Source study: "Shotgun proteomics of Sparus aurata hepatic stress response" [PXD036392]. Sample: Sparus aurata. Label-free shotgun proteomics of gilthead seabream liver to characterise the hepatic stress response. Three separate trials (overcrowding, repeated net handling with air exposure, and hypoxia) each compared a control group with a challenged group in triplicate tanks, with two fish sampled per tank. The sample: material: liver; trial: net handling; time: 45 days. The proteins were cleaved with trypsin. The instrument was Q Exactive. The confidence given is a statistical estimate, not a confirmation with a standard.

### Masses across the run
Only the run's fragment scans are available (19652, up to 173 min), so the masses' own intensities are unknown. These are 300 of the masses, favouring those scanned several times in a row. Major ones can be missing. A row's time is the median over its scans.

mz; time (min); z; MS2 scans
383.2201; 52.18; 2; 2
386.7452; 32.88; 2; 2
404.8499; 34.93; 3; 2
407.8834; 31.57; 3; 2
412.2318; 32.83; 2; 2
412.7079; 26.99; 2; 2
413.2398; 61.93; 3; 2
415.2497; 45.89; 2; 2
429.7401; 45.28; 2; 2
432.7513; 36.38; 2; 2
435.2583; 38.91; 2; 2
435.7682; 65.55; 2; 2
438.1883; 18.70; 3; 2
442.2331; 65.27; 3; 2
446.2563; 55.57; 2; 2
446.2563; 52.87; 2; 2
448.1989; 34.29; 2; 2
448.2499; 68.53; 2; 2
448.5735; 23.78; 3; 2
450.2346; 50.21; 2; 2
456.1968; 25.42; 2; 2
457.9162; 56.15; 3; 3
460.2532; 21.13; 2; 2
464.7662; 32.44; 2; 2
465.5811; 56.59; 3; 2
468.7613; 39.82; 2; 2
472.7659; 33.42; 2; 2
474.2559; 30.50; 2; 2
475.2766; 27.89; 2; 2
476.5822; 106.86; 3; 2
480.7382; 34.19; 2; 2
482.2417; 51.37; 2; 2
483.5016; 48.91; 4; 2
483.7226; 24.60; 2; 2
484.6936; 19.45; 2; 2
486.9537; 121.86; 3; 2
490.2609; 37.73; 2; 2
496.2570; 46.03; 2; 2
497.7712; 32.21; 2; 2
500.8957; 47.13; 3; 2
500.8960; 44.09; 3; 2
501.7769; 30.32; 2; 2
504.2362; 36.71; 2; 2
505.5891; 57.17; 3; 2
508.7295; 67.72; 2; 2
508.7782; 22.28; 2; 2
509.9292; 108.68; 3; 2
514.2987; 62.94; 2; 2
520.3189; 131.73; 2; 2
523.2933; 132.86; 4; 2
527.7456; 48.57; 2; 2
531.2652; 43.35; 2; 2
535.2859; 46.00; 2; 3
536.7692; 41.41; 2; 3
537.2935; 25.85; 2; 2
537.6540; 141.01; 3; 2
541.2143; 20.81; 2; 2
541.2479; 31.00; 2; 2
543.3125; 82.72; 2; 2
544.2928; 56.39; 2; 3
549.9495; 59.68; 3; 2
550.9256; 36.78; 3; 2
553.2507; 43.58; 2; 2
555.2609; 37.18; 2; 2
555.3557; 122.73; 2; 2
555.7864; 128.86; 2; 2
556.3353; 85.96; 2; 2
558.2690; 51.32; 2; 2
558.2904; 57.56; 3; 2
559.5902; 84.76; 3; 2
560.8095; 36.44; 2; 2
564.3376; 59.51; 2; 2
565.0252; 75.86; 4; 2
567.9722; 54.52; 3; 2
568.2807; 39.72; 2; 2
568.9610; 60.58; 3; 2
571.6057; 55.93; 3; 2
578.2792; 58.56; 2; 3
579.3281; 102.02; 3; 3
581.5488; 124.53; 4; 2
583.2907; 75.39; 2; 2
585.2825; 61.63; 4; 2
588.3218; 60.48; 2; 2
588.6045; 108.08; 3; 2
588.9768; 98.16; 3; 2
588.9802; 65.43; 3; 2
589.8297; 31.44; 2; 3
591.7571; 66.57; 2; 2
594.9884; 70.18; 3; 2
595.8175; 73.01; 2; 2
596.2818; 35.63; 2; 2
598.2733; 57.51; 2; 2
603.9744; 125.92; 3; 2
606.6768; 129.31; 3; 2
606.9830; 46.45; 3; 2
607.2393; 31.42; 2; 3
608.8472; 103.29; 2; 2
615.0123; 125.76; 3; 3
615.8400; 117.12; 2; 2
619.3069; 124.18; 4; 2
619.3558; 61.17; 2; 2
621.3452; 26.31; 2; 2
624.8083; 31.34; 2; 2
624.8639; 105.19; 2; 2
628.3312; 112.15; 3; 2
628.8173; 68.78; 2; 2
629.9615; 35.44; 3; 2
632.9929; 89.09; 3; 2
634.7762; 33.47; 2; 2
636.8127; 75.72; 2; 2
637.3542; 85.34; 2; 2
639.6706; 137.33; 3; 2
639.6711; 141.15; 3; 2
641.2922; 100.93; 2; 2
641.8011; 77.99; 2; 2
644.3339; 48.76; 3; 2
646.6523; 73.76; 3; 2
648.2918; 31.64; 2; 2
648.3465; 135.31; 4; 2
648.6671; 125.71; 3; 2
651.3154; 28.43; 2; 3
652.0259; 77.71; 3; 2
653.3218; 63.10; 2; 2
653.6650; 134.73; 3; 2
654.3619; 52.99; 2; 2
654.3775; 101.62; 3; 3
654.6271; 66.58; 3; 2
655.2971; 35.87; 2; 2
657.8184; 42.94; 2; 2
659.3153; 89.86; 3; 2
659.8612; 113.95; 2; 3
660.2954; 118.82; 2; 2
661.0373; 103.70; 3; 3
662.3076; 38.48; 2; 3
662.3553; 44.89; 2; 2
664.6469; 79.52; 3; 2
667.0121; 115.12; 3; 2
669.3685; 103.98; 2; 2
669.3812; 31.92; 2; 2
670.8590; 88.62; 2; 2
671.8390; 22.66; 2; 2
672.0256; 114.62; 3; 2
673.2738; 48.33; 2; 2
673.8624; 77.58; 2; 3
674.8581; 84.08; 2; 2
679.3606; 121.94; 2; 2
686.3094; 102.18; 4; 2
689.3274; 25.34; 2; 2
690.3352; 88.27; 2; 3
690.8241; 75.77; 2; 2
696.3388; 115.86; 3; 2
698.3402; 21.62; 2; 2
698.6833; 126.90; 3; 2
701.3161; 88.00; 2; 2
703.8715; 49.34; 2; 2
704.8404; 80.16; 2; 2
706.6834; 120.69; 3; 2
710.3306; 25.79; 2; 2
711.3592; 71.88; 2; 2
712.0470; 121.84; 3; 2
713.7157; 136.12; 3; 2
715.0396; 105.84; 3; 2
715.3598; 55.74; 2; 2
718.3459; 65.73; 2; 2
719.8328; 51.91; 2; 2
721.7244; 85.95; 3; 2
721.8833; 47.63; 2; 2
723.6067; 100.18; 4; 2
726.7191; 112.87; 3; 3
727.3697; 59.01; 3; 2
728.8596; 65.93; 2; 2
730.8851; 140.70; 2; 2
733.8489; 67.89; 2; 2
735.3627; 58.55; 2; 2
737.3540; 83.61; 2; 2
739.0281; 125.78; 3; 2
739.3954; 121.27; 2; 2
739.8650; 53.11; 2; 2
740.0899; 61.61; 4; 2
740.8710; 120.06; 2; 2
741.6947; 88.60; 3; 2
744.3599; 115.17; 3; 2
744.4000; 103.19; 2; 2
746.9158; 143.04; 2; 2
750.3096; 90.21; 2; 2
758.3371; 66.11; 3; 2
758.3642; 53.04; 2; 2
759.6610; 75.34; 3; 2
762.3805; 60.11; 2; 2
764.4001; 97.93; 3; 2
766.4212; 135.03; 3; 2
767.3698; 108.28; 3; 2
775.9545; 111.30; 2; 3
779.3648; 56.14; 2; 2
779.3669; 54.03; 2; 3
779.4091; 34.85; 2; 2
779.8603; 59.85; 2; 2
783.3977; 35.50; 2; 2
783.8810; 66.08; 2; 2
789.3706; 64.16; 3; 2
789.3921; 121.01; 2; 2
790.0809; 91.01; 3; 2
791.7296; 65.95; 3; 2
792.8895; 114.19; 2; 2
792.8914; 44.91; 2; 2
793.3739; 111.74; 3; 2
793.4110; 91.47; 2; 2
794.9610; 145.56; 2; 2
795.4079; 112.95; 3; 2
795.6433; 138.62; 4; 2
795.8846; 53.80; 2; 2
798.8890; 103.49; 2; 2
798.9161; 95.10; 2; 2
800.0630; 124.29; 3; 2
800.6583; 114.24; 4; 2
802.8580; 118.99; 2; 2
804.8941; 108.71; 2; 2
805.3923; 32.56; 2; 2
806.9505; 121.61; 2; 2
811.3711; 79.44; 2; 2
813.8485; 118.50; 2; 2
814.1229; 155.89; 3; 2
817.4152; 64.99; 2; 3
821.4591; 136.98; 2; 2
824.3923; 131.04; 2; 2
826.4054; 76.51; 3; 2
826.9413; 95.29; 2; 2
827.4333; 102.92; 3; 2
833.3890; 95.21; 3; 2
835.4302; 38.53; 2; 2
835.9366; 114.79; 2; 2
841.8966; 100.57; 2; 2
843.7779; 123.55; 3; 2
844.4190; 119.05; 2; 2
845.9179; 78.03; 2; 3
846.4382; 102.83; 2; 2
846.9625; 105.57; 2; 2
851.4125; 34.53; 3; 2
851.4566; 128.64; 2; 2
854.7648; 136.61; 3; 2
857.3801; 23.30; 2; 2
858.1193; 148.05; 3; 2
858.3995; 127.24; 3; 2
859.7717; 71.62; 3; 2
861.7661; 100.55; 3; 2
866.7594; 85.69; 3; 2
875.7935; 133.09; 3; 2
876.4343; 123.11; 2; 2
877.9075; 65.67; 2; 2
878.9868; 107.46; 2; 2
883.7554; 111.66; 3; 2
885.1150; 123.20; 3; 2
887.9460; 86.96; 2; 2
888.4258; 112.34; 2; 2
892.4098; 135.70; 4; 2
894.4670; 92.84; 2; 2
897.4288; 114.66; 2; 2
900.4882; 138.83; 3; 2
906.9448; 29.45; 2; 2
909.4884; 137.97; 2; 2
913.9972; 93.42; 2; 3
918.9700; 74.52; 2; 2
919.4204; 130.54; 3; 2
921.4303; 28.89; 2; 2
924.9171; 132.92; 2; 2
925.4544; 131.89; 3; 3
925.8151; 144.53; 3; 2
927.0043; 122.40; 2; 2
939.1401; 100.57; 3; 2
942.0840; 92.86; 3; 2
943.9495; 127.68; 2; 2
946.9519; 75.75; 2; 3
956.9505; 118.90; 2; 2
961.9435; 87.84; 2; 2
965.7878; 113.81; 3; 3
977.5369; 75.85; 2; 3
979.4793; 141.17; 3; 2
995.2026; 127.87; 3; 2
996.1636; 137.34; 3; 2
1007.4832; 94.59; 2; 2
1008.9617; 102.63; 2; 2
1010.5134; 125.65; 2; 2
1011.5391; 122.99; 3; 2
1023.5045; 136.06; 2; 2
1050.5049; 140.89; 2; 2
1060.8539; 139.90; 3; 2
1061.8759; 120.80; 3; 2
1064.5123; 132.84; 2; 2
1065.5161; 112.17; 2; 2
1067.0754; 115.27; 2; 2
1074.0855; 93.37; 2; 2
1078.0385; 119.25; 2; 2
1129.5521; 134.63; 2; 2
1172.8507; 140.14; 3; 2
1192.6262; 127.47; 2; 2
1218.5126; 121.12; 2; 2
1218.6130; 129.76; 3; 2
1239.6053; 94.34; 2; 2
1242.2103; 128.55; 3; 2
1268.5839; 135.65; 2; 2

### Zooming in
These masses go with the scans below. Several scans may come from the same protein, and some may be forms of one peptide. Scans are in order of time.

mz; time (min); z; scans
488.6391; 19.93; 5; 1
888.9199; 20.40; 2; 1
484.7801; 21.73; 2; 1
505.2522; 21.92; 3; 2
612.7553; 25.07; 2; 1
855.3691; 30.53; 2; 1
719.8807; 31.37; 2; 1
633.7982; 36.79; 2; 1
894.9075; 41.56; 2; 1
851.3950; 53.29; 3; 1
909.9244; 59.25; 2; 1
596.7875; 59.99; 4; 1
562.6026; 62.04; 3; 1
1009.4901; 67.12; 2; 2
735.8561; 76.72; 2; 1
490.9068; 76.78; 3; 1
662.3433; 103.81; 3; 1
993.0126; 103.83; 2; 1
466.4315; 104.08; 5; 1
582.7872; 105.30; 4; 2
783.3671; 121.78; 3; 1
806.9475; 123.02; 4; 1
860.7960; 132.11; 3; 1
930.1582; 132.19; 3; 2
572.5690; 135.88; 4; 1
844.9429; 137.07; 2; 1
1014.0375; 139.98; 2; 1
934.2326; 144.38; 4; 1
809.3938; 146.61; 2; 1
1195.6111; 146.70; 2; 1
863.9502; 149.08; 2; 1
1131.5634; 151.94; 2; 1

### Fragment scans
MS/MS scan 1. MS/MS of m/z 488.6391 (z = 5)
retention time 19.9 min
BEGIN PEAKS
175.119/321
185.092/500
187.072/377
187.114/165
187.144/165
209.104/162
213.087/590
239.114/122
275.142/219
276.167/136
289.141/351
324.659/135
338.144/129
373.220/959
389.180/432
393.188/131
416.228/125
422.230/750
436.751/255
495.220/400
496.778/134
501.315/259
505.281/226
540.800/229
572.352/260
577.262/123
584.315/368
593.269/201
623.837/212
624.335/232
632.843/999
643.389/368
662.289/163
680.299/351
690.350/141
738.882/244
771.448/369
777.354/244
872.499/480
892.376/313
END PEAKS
Candidate: ADPSGPTHAEPDPSAHTQAAKPTR [99%]
Labelled peaks: y1+ at 175.119, internal PS at 185.092, b2+ at 187.072, y3++ at 187.114, internal HA at 209.104, internal DP at 213.087, internal TH at 239.114, y2+ at 276.167, internal HAE at 338.144, y3+ at 373.220, internal GPTH at 393.188, y12+++ at 422.230, y8++ at 436.751, y4+ at 501.315, y9++ at 505.281, y10++ at 540.800, y5+ at 572.352, y11++ at 584.315, y12-H2O++ at 623.837, y12-NH3++ at 624.335, y12++ at 632.843, y6+ at 643.389, b14++ at 680.299, y13++ at 690.350, y14++ at 738.882, y7+ at 771.448, y8+ at 872.499

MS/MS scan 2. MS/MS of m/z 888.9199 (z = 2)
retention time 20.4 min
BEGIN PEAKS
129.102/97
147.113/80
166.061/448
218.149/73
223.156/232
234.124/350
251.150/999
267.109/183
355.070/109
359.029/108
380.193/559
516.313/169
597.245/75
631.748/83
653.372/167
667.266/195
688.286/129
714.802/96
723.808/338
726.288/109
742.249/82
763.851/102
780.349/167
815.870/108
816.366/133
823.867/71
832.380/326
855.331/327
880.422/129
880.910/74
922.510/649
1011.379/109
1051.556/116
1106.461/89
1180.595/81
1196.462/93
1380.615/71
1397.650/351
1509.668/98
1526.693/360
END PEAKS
Candidate: IHEGC(cam)EEPATHNALAK [99%]
Labelled peaks: y1-H2O+ at 129.102, y1+ at 147.113, y2+ at 218.149, a2+ at 223.156, b2+ at 251.150, internal HE at 267.109, b3+ at 380.193, y5+ at 516.313, b5+ at 597.245, y6+ at 653.372, b12++ at 688.286, b13-H2O++ at 714.802, b13++ at 723.808, b6+ at 726.288, y14++ at 763.851, b14++ at 780.349, b15++ at 815.870, b15++ isotope at 816.366, y15-NH3++ at 823.867, y15++ at 832.380, b7+ at 855.331, y9+ at 922.510, y10+ at 1051.556, b10-H2O+ at 1106.461, y11+ at 1180.595, y13-NH3+ at 1380.615, y13+ at 1397.650, y14-NH3+ at 1509.668, y14+ at 1526.693

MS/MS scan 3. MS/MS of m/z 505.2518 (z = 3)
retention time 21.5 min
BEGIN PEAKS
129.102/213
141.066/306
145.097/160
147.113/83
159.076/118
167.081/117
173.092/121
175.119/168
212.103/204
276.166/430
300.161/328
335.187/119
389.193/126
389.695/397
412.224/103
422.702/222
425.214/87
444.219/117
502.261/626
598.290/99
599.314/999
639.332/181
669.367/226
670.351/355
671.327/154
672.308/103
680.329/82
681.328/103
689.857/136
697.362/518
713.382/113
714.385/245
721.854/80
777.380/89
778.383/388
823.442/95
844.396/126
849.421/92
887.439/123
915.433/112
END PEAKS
Candidate: ATDRPGVM(ox)APPETR [99%]
Labelled peaks: a2+ at 145.097, b2+ at 173.092, y1+ at 175.119, y2+ at 276.166, y5++ at 300.161, b8++ at 422.702, b4+ at 444.219, y4+ at 502.261, b6+ at 598.290, y5+ at 599.314, y12-CH4SO++ at 639.332, a7+ at 669.367, y6+ at 670.351, y12++ at 671.327, b7-NH3+ at 680.329, y13-CH4SO++ at 689.857, b7+ at 697.362, y13++ at 721.854, b8+ at 844.396, a9+ at 887.439, b9+ at 915.433

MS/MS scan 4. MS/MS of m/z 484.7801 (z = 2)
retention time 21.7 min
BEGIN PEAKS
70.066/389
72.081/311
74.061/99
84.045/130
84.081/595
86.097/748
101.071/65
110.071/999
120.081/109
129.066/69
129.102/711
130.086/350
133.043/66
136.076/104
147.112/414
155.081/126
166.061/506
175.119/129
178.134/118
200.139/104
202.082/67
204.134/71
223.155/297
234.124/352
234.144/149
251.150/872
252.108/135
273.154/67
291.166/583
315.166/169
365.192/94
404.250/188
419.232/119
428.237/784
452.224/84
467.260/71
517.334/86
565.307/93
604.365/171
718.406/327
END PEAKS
Candidate: LHNSLIGSK [99%]
Labelled peaks: Imm-K-NH3 at 84.081, Imm-L/I at 86.097, Imm-H at 110.071, y1-H2O+ at 129.102, y1-NH3+ at 130.086, y1+ at 147.112, internal NS at 202.082, a2+ at 223.155, y2+ at 234.144, b2+ at 251.150, internal HN at 252.108, y3-H2O+ at 273.154, y3+ at 291.166, internal NSL at 315.166, b3+ at 365.192, y4+ at 404.250, y8-H2O++ at 419.232, y8++ at 428.237, b4+ at 452.224, y5+ at 517.334, b5+ at 565.307, y6+ at 604.365, y7+ at 718.406

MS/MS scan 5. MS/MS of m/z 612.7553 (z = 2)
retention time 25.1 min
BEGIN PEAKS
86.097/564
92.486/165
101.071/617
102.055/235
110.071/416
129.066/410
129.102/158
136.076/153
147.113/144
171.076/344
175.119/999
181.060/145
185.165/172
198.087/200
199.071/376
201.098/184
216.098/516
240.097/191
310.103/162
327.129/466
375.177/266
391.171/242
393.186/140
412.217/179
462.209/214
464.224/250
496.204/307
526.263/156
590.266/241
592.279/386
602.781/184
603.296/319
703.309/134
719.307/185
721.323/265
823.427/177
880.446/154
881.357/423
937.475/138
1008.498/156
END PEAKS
Candidate: TNQC(cam)EQAW(diox)R [90%]
Labelled peaks: Imm-Q at 101.071, Imm-E at 102.055, y1+ at 175.119, b2-H2O+ at 198.087, b2-NH3+ at 199.071, b2+ at 216.098, b3-NH3+ at 327.129, y2-H2O+ at 375.177, y2+ at 393.186, y3+ at 464.224, y7-H2O++ at 496.204, y4+ at 592.279, y5-H2O+ at 703.309, y5+ at 721.323, y6+ at 881.357

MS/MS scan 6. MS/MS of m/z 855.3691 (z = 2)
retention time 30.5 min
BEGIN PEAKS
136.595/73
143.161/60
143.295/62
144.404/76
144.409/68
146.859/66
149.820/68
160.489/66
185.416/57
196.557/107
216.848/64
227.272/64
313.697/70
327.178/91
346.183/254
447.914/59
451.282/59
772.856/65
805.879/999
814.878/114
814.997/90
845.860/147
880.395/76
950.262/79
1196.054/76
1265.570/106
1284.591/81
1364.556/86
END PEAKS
Candidate: AESDFWQYEHAGNR [60%]
Labelled peaks: y3+ at 346.183, b11+ at 1364.556

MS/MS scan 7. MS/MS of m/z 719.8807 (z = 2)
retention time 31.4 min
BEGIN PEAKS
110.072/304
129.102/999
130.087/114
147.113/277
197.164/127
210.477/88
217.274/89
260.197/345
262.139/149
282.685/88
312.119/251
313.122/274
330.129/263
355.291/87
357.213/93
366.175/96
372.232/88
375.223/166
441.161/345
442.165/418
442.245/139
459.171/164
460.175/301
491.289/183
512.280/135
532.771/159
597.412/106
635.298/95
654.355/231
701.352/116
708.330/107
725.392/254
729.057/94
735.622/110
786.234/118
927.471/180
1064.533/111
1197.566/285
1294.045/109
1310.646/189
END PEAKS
Candidate: KLDEEVAAAHLDK [99%]
Labelled peaks: Imm-H at 110.072, y1-H2O+ at 129.102, y1-NH3+ at 130.087, y1+ at 147.113, y2+ at 262.139, b3+ at 357.213, internal HLD at 366.175, y3+ at 375.223, y4+ at 512.280, b10++ at 532.771, y6+ at 654.355, y7+ at 725.392, b9+ at 927.471, b10+ at 1064.533, y11+ at 1197.566, y12+ at 1310.646

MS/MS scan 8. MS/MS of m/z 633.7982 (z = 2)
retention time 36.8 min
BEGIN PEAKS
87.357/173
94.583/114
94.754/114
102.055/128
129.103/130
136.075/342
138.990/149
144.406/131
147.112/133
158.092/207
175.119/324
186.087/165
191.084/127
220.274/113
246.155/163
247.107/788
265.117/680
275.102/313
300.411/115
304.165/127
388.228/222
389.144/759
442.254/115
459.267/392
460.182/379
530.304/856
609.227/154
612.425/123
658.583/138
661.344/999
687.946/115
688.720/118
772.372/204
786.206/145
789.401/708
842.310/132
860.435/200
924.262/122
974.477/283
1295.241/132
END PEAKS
Candidate: EYNAQMAAAAAR [99%]
Labelled peaks: a1+ at 102.055, Imm-Y at 136.075, y1-NH3+ at 158.092, y1+ at 175.119, internal NA at 186.087, y2+ at 246.155, a2+ at 265.117, b2-H2O+ at 275.102, y4+ at 388.228, b3-H2O+ at 389.144, y5+ at 459.267, b4-H2O+ at 460.182, y6+ at 530.304, y7+ at 661.344, y8-NH3+ at 772.372, y8+ at 789.401, y9+ at 860.435, y10+ at 974.477

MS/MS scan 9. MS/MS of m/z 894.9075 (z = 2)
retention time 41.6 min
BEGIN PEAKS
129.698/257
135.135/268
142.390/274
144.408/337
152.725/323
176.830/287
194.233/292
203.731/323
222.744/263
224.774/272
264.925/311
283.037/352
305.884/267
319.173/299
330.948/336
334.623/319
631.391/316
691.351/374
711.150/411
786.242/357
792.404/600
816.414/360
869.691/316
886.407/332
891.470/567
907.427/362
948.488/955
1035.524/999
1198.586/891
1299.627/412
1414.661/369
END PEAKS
Candidate: GSTEDTYSGVTDC(cam)IRK [99%]
Labelled peaks: y5+ at 691.351, y6+ at 792.404, y7+ at 891.470, y8+ at 948.488, y9+ at 1035.524, y10+ at 1198.586, y11+ at 1299.627, y12+ at 1414.661

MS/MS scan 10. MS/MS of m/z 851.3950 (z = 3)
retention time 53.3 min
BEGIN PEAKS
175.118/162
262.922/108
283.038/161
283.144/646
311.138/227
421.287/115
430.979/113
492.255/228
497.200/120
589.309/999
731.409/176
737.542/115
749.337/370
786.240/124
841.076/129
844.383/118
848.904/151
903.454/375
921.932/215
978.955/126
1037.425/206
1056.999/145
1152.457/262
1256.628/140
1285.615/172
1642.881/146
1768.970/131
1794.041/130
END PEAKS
Candidate: FYEGVNGPSTQSSSHAGDQELVSR [90%]
Labelled peaks: y1+ at 175.118, a2+ at 283.144, b2+ at 311.138, b4+ at 497.200, y6+ at 731.409, y8+ at 903.454, y18++ at 921.932, y19++ at 978.955, y21++ at 1056.999, y12+ at 1285.615
Likely co-fragmented peptide: DGNDFDC(cam)QC(cam)PPGYR, 2+, precursor 850.82. Ions: y4+ at 492.255, y5+ at 589.309, y6+ at 749.337, y8+ at 1037.425, y9+ at 1152.457

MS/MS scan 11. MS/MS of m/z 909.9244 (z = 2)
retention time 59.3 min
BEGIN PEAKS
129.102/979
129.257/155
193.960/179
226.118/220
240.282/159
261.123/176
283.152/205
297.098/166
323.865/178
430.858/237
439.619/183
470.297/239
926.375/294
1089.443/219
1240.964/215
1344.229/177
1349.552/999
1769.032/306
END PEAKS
Candidate: IIKDPYYGSDEDFEK [60%]
Labelled peaks: y1-H2O+ at 129.102, b4+ at 470.297, y8+ at 926.375, y9+ at 1089.443, y11+ at 1349.552

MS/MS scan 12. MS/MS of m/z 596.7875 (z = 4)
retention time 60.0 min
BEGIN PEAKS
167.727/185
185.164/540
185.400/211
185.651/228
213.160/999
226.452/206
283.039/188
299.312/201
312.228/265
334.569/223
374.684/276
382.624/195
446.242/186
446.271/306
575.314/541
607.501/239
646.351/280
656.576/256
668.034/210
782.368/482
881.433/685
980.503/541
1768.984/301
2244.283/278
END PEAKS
Candidate: ATPGSERHEQTGNMELAEALSR [60%]
Labelled peaks: y4+ at 446.271, y5+ at 575.314, y6+ at 646.351

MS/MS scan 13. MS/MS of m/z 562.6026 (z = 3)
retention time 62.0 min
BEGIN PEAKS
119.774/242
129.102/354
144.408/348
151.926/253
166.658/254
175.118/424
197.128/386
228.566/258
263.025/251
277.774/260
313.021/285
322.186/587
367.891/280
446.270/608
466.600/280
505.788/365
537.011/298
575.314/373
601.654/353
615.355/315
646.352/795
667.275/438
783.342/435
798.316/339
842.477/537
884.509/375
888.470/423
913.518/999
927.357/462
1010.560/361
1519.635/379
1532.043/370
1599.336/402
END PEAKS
Candidate: HEQTGNMELAEALSR [99%]
Labelled peaks: y1+ at 175.118, y4+ at 446.270, y5+ at 575.314, y6+ at 646.352, b6+ at 667.275, b7+ at 798.316, y8+ at 888.470, b8+ at 927.357

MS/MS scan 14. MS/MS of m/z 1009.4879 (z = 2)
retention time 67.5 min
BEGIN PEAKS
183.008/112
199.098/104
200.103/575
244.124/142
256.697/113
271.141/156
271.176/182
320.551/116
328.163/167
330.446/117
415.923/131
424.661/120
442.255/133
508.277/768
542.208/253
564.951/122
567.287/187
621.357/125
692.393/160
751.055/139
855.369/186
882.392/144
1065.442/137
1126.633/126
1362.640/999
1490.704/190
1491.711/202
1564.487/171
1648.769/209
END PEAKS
Candidate: GAAVAGTGAPGEEEEALPTYK [90%]
Labelled peaks: b3+ at 200.103, y4+ at 508.277, internal PGEEE at 542.208, b8-H2O+ at 567.287, y5+ at 621.357, y6+ at 692.393, y12+ at 1362.640, y14+ at 1490.704, y14+ isotope at 1491.711, y16+ at 1648.769

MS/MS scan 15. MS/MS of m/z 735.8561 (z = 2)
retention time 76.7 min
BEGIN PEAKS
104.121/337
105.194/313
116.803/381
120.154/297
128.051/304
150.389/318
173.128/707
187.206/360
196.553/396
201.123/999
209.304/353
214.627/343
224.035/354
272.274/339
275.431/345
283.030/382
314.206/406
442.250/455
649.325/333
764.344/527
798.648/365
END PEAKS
Candidate: SLLETYDC(cam)WRK [90%]
Labelled peaks: a2+ at 173.128, b2+ at 201.123, b3+ at 314.206, y4+ at 649.325, y5+ at 764.344

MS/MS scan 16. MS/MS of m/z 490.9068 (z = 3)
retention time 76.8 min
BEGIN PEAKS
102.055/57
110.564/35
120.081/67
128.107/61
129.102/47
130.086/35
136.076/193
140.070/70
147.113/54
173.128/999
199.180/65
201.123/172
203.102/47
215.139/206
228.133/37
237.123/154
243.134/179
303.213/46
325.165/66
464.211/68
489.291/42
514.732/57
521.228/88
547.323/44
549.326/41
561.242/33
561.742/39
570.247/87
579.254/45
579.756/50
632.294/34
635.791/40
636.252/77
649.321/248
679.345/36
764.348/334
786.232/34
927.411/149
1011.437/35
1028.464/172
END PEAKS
The same neutral mass as scan 15, at another charge and at about the same time. Shared peaks include scan 15's b2+, y4+ and y5+.
Candidate: SLLETYDC(cam)WRK [99%]
Labelled peaks: Imm-E at 102.055, y1-H2O+ at 129.102, y1-NH3+ at 130.086, Imm-Y at 136.076, y1+ at 147.113, a2+ at 173.128, b2+ at 201.123, internal LE-CO at 215.139, internal LE at 243.134, y2+ at 303.213, y4++ at 325.165, y6++ at 464.211, y3+ at 489.291, y7++ at 514.732, y8-H2O++ at 570.247, y8++ at 579.254, y8++ isotope at 579.756, y4-NH3+ at 632.294, y9++ at 635.791, y4+ at 649.321, y5+ at 764.348, y6+ at 927.411, y7-NH3+ at 1011.437, y7+ at 1028.464

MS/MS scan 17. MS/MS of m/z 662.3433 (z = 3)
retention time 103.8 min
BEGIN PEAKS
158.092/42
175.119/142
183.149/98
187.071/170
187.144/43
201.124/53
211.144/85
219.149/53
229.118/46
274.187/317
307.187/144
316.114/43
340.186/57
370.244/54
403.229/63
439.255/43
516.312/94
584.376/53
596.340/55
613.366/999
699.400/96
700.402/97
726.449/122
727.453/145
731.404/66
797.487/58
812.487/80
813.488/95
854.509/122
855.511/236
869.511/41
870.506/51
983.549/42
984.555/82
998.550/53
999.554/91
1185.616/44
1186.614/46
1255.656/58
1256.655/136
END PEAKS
Candidate: VFLIGC(cam)GVSTGYGAAVNTAK [60%]
Labelled peaks: y2-NH3+ at 201.124, a2+ at 219.149, y8+ at 731.404

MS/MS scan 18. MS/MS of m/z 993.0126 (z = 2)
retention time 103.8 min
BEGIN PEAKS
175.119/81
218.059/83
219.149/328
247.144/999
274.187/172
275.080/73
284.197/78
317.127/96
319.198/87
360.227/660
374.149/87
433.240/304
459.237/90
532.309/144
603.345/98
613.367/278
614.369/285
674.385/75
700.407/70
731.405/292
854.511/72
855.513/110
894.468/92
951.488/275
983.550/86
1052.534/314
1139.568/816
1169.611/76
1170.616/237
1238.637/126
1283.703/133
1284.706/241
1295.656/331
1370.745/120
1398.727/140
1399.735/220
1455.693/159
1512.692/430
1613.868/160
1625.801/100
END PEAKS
Candidate: VFLIGC(cam)GVSTGYGAAVNTAK [99%]
Labelled peaks: internal GC(cam) at 218.059, a2+ at 219.149, b2+ at 247.144, internal GC(cam)G at 275.080, internal LIG at 284.197, internal C(cam)GV at 317.127, y3+ at 319.198, b3+ at 360.227, internal GC(cam)GV at 374.149, y4+ at 433.240, y5+ at 532.309, y6+ at 603.345, y7+ at 674.385, y8+ at 731.405, y9+ at 894.468, y10+ at 951.488, y11+ at 1052.534, y12+ at 1139.568, y13+ at 1238.637, y14+ at 1295.656, y15+ at 1455.693, y17+ at 1625.801

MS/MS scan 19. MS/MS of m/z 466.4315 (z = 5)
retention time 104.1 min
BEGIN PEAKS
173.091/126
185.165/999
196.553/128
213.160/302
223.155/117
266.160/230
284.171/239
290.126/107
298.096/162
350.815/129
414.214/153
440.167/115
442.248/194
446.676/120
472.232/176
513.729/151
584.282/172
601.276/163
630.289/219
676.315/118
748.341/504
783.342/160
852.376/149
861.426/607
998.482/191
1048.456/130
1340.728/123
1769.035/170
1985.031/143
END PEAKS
Candidate: IVATGVC(cam)HTDLYHLFEGMHK [90%]
Labelled peaks: internal AT at 173.091, a2+ at 185.165, b2+ at 213.160, y2-H2O+ at 266.160, y2+ at 284.171, internal C(cam)H at 298.096, internal LYH at 414.214, y4+ at 472.232, y5+ at 601.276, y6+ at 748.341, y7+ at 861.426, y8+ at 998.482

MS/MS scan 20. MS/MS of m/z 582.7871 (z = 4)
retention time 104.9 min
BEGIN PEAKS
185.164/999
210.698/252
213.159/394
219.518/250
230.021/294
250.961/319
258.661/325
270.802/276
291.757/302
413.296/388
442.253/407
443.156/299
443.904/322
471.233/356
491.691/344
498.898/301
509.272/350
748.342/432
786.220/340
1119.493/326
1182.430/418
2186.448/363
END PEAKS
Candidate: IVATGVC(cam)HTDLYHLFEGMHK [60%]
Labelled peaks: a2+ at 185.164, b2+ at 213.159, y6+ at 748.342

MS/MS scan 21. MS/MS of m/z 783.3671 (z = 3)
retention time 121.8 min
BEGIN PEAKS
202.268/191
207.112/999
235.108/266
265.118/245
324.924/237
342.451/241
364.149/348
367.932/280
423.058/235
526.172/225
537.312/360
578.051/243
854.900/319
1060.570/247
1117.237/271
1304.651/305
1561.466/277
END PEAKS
Candidate: SFEYILC(cam)MDESNLSELNRK [90%]
Labelled peaks: a2+ at 207.112, b2+ at 235.108, b3+ at 364.149, y14++ at 854.900, y9+ at 1060.570

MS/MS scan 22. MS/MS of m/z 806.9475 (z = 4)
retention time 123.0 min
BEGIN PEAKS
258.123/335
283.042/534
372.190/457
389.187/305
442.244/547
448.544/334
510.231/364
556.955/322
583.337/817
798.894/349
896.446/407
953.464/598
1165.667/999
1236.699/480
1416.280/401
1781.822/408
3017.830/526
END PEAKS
Candidate: AAVAWEPNKPLVIEEIEVAPPQANELRIK [60%]
Labelled peaks: y10++ at 583.337, y10+ at 1165.667, y11+ at 1236.699

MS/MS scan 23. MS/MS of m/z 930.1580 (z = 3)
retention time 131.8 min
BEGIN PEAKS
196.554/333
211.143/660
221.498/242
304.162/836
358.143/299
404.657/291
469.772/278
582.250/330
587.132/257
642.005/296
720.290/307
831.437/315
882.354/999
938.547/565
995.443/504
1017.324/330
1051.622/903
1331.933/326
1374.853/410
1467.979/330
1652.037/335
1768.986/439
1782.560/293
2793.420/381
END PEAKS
Candidate: VLSRPLASNLPLLYQQLGQDYDER [90%]
Labelled peaks: internal PL at 211.143, y2+ at 304.162, y6-NH3++ at 404.657, b9++ at 469.772, y4+ at 582.250, y7+ at 882.354, b9+ at 938.547, y8+ at 995.443, b10+ at 1051.622, b13+ at 1374.853

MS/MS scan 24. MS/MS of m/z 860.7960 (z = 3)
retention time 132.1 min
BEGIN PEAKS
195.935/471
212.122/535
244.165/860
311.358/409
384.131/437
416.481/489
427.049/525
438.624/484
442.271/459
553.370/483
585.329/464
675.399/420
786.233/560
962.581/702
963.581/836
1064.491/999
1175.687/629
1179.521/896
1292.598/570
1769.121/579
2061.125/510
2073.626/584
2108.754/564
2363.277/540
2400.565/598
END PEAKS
Candidate: VNPSRLPVVVGGLLDVDC(cam)SEDVIK [60%]
Labelled peaks: y5-H2O+ at 585.329, b9+ at 962.581, b9+ isotope at 963.581, y9+ at 1064.491, b12+ at 1175.687, y10+ at 1179.521, y11+ at 1292.598

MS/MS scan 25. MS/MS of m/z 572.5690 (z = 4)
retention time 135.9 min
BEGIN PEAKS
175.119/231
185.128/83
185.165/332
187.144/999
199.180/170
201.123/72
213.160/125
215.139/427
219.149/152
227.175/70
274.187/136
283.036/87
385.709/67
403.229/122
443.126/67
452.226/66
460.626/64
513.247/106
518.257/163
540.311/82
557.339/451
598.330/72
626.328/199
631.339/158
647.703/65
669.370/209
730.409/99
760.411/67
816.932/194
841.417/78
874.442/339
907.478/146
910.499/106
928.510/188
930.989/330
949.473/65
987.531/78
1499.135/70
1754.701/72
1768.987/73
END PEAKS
Candidate: TLVLLDNLNIRDTHSIFFR [90%]
Labelled peaks: y1+ at 175.119, internal LV-CO at 185.165, a2+ at 187.144, internal LL-CO at 199.180, internal SI at 201.123, internal LV at 213.160, b2+ at 215.139, internal LL at 227.175, y3-NH3+ at 452.226, y5+ at 669.370, y13++ at 816.932, y14++ at 874.442, y7+ at 907.478, y15++ at 930.989, y16++ at 987.531

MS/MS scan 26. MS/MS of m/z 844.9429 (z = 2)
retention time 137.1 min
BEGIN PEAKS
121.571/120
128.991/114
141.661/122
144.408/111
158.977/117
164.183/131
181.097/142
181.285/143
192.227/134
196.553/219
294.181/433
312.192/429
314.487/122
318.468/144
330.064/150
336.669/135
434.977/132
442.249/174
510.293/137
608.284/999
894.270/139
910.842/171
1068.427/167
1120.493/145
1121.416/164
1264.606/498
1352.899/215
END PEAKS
Candidate: LPTIPSELMVPC(cam)FGK [60%]
Labelled peaks: b3-H2O+ at 294.181, b3+ at 312.192, y5+ at 608.284, y11+ at 1264.606

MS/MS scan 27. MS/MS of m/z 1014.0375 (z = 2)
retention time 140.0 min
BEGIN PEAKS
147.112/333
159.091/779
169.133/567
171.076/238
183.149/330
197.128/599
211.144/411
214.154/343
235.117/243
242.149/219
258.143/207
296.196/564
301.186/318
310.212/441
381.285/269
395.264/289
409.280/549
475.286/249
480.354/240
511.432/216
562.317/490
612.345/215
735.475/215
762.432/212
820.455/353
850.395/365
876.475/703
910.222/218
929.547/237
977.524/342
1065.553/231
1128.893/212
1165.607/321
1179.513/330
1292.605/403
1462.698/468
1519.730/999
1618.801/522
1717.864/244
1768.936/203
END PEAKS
Candidate: LPVVVGGLLDVDC(cam)SEDVIK [99%]
Labelled peaks: y1+ at 147.112, a2+ at 183.149, b2+ at 211.144, internal PVV at 296.196, b3+ at 310.212, a4+ at 381.285, internal PVVV at 395.264, b4+ at 409.280, b8+ at 735.475, y7+ at 850.395, y10+ at 1179.513, y11+ at 1292.605, y13+ at 1462.698, y14+ at 1519.730, y15+ at 1618.801, y16+ at 1717.864

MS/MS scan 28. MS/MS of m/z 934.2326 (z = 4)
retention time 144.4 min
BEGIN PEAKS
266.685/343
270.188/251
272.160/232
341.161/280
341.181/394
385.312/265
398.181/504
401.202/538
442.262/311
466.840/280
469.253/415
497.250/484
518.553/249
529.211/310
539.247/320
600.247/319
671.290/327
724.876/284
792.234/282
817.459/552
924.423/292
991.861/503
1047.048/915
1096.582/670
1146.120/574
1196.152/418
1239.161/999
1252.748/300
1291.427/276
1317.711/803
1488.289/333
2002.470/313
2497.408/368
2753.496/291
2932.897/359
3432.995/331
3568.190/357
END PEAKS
Candidate: SALESC(cam)IPGWGVSVVVGWTDLHDISTRPGQLIAGR [60%]
Labelled peaks: b3+ at 272.160, internal PGW at 341.161, internal PGWG at 398.181, b4+ at 401.202, internal PGWGV at 497.250, y15++ at 817.459, y28+++ at 991.861, y19++ at 1047.048, y20++ at 1096.582, y21++ at 1146.120, y23++ at 1239.161

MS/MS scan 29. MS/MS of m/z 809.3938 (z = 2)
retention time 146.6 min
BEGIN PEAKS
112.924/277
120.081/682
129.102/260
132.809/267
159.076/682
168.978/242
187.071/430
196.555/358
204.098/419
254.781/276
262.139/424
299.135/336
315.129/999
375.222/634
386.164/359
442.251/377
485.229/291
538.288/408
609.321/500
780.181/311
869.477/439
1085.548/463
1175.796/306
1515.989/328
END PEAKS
Candidate: DAQAFSEFIAYLDK [99%]
Labelled peaks: Imm-F at 120.081, y1-H2O+ at 129.102, a2+ at 159.076, b2+ at 187.071, y2+ at 262.139, b3+ at 315.129, y3+ at 375.222, b4+ at 386.164, y4+ at 538.288, y5+ at 609.321, y7+ at 869.477, y9+ at 1085.548

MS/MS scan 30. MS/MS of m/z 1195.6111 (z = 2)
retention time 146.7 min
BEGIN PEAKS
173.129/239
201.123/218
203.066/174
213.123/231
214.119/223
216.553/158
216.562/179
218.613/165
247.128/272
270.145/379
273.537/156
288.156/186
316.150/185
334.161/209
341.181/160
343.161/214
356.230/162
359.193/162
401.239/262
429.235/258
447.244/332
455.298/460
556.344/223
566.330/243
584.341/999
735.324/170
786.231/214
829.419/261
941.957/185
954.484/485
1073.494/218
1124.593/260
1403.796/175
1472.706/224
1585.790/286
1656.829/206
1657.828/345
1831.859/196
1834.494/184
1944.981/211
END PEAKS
Candidate: KINVEPDGTGLTC(cam)SLASSILSDL [99%]
Labelled peaks: internal SL-CO at 173.129, internal SL at 201.123, internal SD at 203.066, internal NV at 214.119, y2+ at 247.128, internal SSI-H2O at 270.145, internal SSI at 288.156, y3-H2O+ at 316.150, y3+ at 334.161, internal NVE at 343.161, b3+ at 356.230, internal SLAS at 359.193, internal SSIL at 401.239, y4-H2O+ at 429.235, y4+ at 447.244, b4+ at 455.298, a5+ at 556.344, b5-H2O+ at 566.330, b5+ at 584.341, b9+ at 954.484, b11+ at 1124.593, b14+ at 1472.706, b15+ at 1585.790, b16+ at 1656.829, b16+ isotope at 1657.828

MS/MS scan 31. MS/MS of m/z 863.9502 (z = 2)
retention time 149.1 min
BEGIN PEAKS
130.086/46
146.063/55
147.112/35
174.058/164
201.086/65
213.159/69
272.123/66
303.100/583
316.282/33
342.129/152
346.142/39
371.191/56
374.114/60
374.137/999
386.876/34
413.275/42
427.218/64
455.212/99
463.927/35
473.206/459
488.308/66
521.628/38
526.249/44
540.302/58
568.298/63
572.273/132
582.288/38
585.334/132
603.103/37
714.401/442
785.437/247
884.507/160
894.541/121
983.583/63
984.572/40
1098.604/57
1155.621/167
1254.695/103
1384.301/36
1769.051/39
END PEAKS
Candidate: (ac)-MEAVVGDVVAPEDLLK [99%]
Labelled peaks: y1-NH3+ at 130.086, a1+ at 146.063, y1+ at 147.112, b1+ at 174.058, internal EA at 201.086, internal VGD at 272.123, b2+ at 303.100, internal PED at 342.129, a3+ at 346.142, internal VVGD at 371.191, b3+ at 374.137, internal PEDL at 455.212, b4+ at 473.206, y4+ at 488.308, internal PEDLL at 568.298, b5+ at 572.273, y6+ at 714.401, y7+ at 785.437, y8+ at 884.507, y9+ at 983.583, y10+ at 1098.604, y11+ at 1155.621, y12+ at 1254.695

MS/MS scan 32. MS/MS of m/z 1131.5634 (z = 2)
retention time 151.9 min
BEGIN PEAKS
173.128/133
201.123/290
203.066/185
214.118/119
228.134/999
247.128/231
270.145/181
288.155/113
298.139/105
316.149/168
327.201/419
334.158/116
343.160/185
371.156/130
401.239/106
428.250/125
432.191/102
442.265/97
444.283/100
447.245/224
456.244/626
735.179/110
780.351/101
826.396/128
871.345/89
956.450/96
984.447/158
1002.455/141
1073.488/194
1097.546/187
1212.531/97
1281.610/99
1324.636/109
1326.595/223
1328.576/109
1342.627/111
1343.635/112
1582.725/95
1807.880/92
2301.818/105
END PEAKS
Against scan 30, the neutral mass is about 128.10 Da lighter. Shared peaks include that scan's y2+, y3+ and y4+. Shifted by that mass: scan 30's b3+ to 228.134 (b2+ here), b4+ to 327.201 (b3+ here), b5+ to 456.244 (b4+ here), b9+ to 826.396 (b8+ here).
Candidate: INVEPDGTGLTC(cam)SLASSILSDL [90%]
Labelled peaks: internal SL-CO at 173.128, internal SL at 201.123, internal SD at 203.066, internal NV at 214.118, b2+ at 228.134, y2+ at 247.128, internal SSI-H2O at 270.145, internal SSI at 288.155, y3-H2O+ at 316.149, b3+ at 327.201, y3+ at 334.158, internal NVE at 343.160, internal PDGT at 371.156, internal SSIL at 401.239, a4+ at 428.250, internal GLTC(cam) at 432.191, y4+ at 447.245, b4+ at 456.244, b8+ at 826.396, b11+ at 1097.546, b13-H2O+ at 1326.595

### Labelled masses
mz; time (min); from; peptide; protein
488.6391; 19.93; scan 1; ADPSGPTHAEPDPSAHTQAAKPTR; aspscr1
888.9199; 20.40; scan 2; IHEGC(cam)EEPATHNALAK; cltca
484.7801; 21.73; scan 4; LHNSLIGSK; HDLBP
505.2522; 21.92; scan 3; ATDRPGVM(ox)APPETR; Alcohol dehydrogenase 1-like (A0A671WYC0)
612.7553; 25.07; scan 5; TNQC(cam)EQAW(diox)R; Alcohol dehydrogenase 1-like (A0A671WYC0)
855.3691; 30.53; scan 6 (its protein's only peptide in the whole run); AESDFWQYEHAGNR (uncertain); KBTBD8, if the peptide is right (rests on one peptide)
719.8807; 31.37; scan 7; KLDEEVAAAHLDK; AHCY
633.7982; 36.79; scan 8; EYNAQMAAAAAR; lrrc59
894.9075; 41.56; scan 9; GSTEDTYSGVTDC(cam)IRK; slc25a22a
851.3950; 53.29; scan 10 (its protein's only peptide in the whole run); FYEGVNGPSTQSSSHAGDQELVSR; eef1da (rests on one peptide)
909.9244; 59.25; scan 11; IIKDPYYGSDEDFEK (uncertain); ACP1, if the peptide is right
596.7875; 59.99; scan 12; ATPGSERHEQTGNMELAEALSR (uncertain); DDOST, if the peptide is right
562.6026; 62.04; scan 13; HEQTGNMELAEALSR; DDOST
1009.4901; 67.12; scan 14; GAAVAGTGAPGEEEEALPTYK; HDLBP
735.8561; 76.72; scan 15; SLLETYDC(cam)WRK; DPYS
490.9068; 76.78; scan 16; SLLETYDC(cam)WRK; DPYS
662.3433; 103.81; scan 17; VFLIGC(cam)GVSTGYGAAVNTAK (uncertain); Alcohol dehydrogenase 1-like (A0A671WYC0), if the peptide is right
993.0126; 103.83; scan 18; VFLIGC(cam)GVSTGYGAAVNTAK; Alcohol dehydrogenase 1-like (A0A671WYC0)
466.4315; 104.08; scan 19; IVATGVC(cam)HTDLYHLFEGMHK; Alcohol dehydrogenase 1 (A0A671WN04)
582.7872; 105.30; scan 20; IVATGVC(cam)HTDLYHLFEGMHK (uncertain); Alcohol dehydrogenase 1 (A0A671WN04), if the peptide is right
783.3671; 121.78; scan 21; SFEYILC(cam)MDESNLSELNRK; ACP1
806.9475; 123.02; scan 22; AAVAWEPNKPLVIEEIEVAPPQANELRIK (uncertain); Alcohol dehydrogenase 1 (A0A671WN04), if the peptide is right
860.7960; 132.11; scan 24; VNPSRLPVVVGGLLDVDC(cam)SEDVIK (uncertain); cltca, if the peptide is right
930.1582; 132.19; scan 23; VLSRPLASNLPLLYQQLGQDYDER; PHB2
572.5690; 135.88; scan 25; TLVLLDNLNIRDTHSIFFR; DDOST
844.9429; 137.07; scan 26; LPTIPSELMVPC(cam)FGK (uncertain); apobb.1, if the peptide is right
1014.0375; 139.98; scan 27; LPVVVGGLLDVDC(cam)SEDVIK; cltca
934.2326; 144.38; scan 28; SALESC(cam)IPGWGVSVVVGWTDLHDISTRPGQLIAGR (uncertain); Alcohol dehydrogenase 1-like (A0A671WYC0), if the peptide is right
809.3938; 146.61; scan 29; DAQAFSEFIAYLDK; pyroxd2
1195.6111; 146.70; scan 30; KINVEPDGTGLTC(cam)SLASSILSDL; PRDX5
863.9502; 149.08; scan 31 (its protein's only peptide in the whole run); (ac)-MEAVVGDVVAPEDLLK; FIS1 (rests on one peptide)
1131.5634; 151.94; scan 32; INVEPDGTGLTC(cam)SLASSILSDL; PRDX5

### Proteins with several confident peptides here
- Scans 2 and 27: 2 peptides of Clathrin heavy chain (cltca, A0A671V0B5). These scans cover residues 817-835 and 871-886 of its 1690 residues. Scan 24 may belong here too.
- Scans 3, 5 and 18: 3 peptides of Alcohol dehydrogenase 1-like (LOC115566408, A0A671WYC0). These scans cover residues 140-162 and 202-221 of its 409 residues. Scans 17 and 28 may belong here too.
- Scans 4 and 14: 2 peptides of Vigilin (HDLBP, A0A671VJ82). These scans cover residues 25-45 and 668-676 of its 1274 residues.
- Scans 13 and 25: 2 peptides of Dolichyl-diphosphooligosaccharide--protein glycosyltransferase 48 kDa subunit (DDOST, A0A671URB6). These scans cover residues 57-75 and 293-307 of its 466 residues. Scan 12 may belong here too.
- Scans 30 and 32: 2 peptides of Peroxiredoxin-5 (PRDX5, G0T336). These scans cover residues 168-190 of its 190 residues.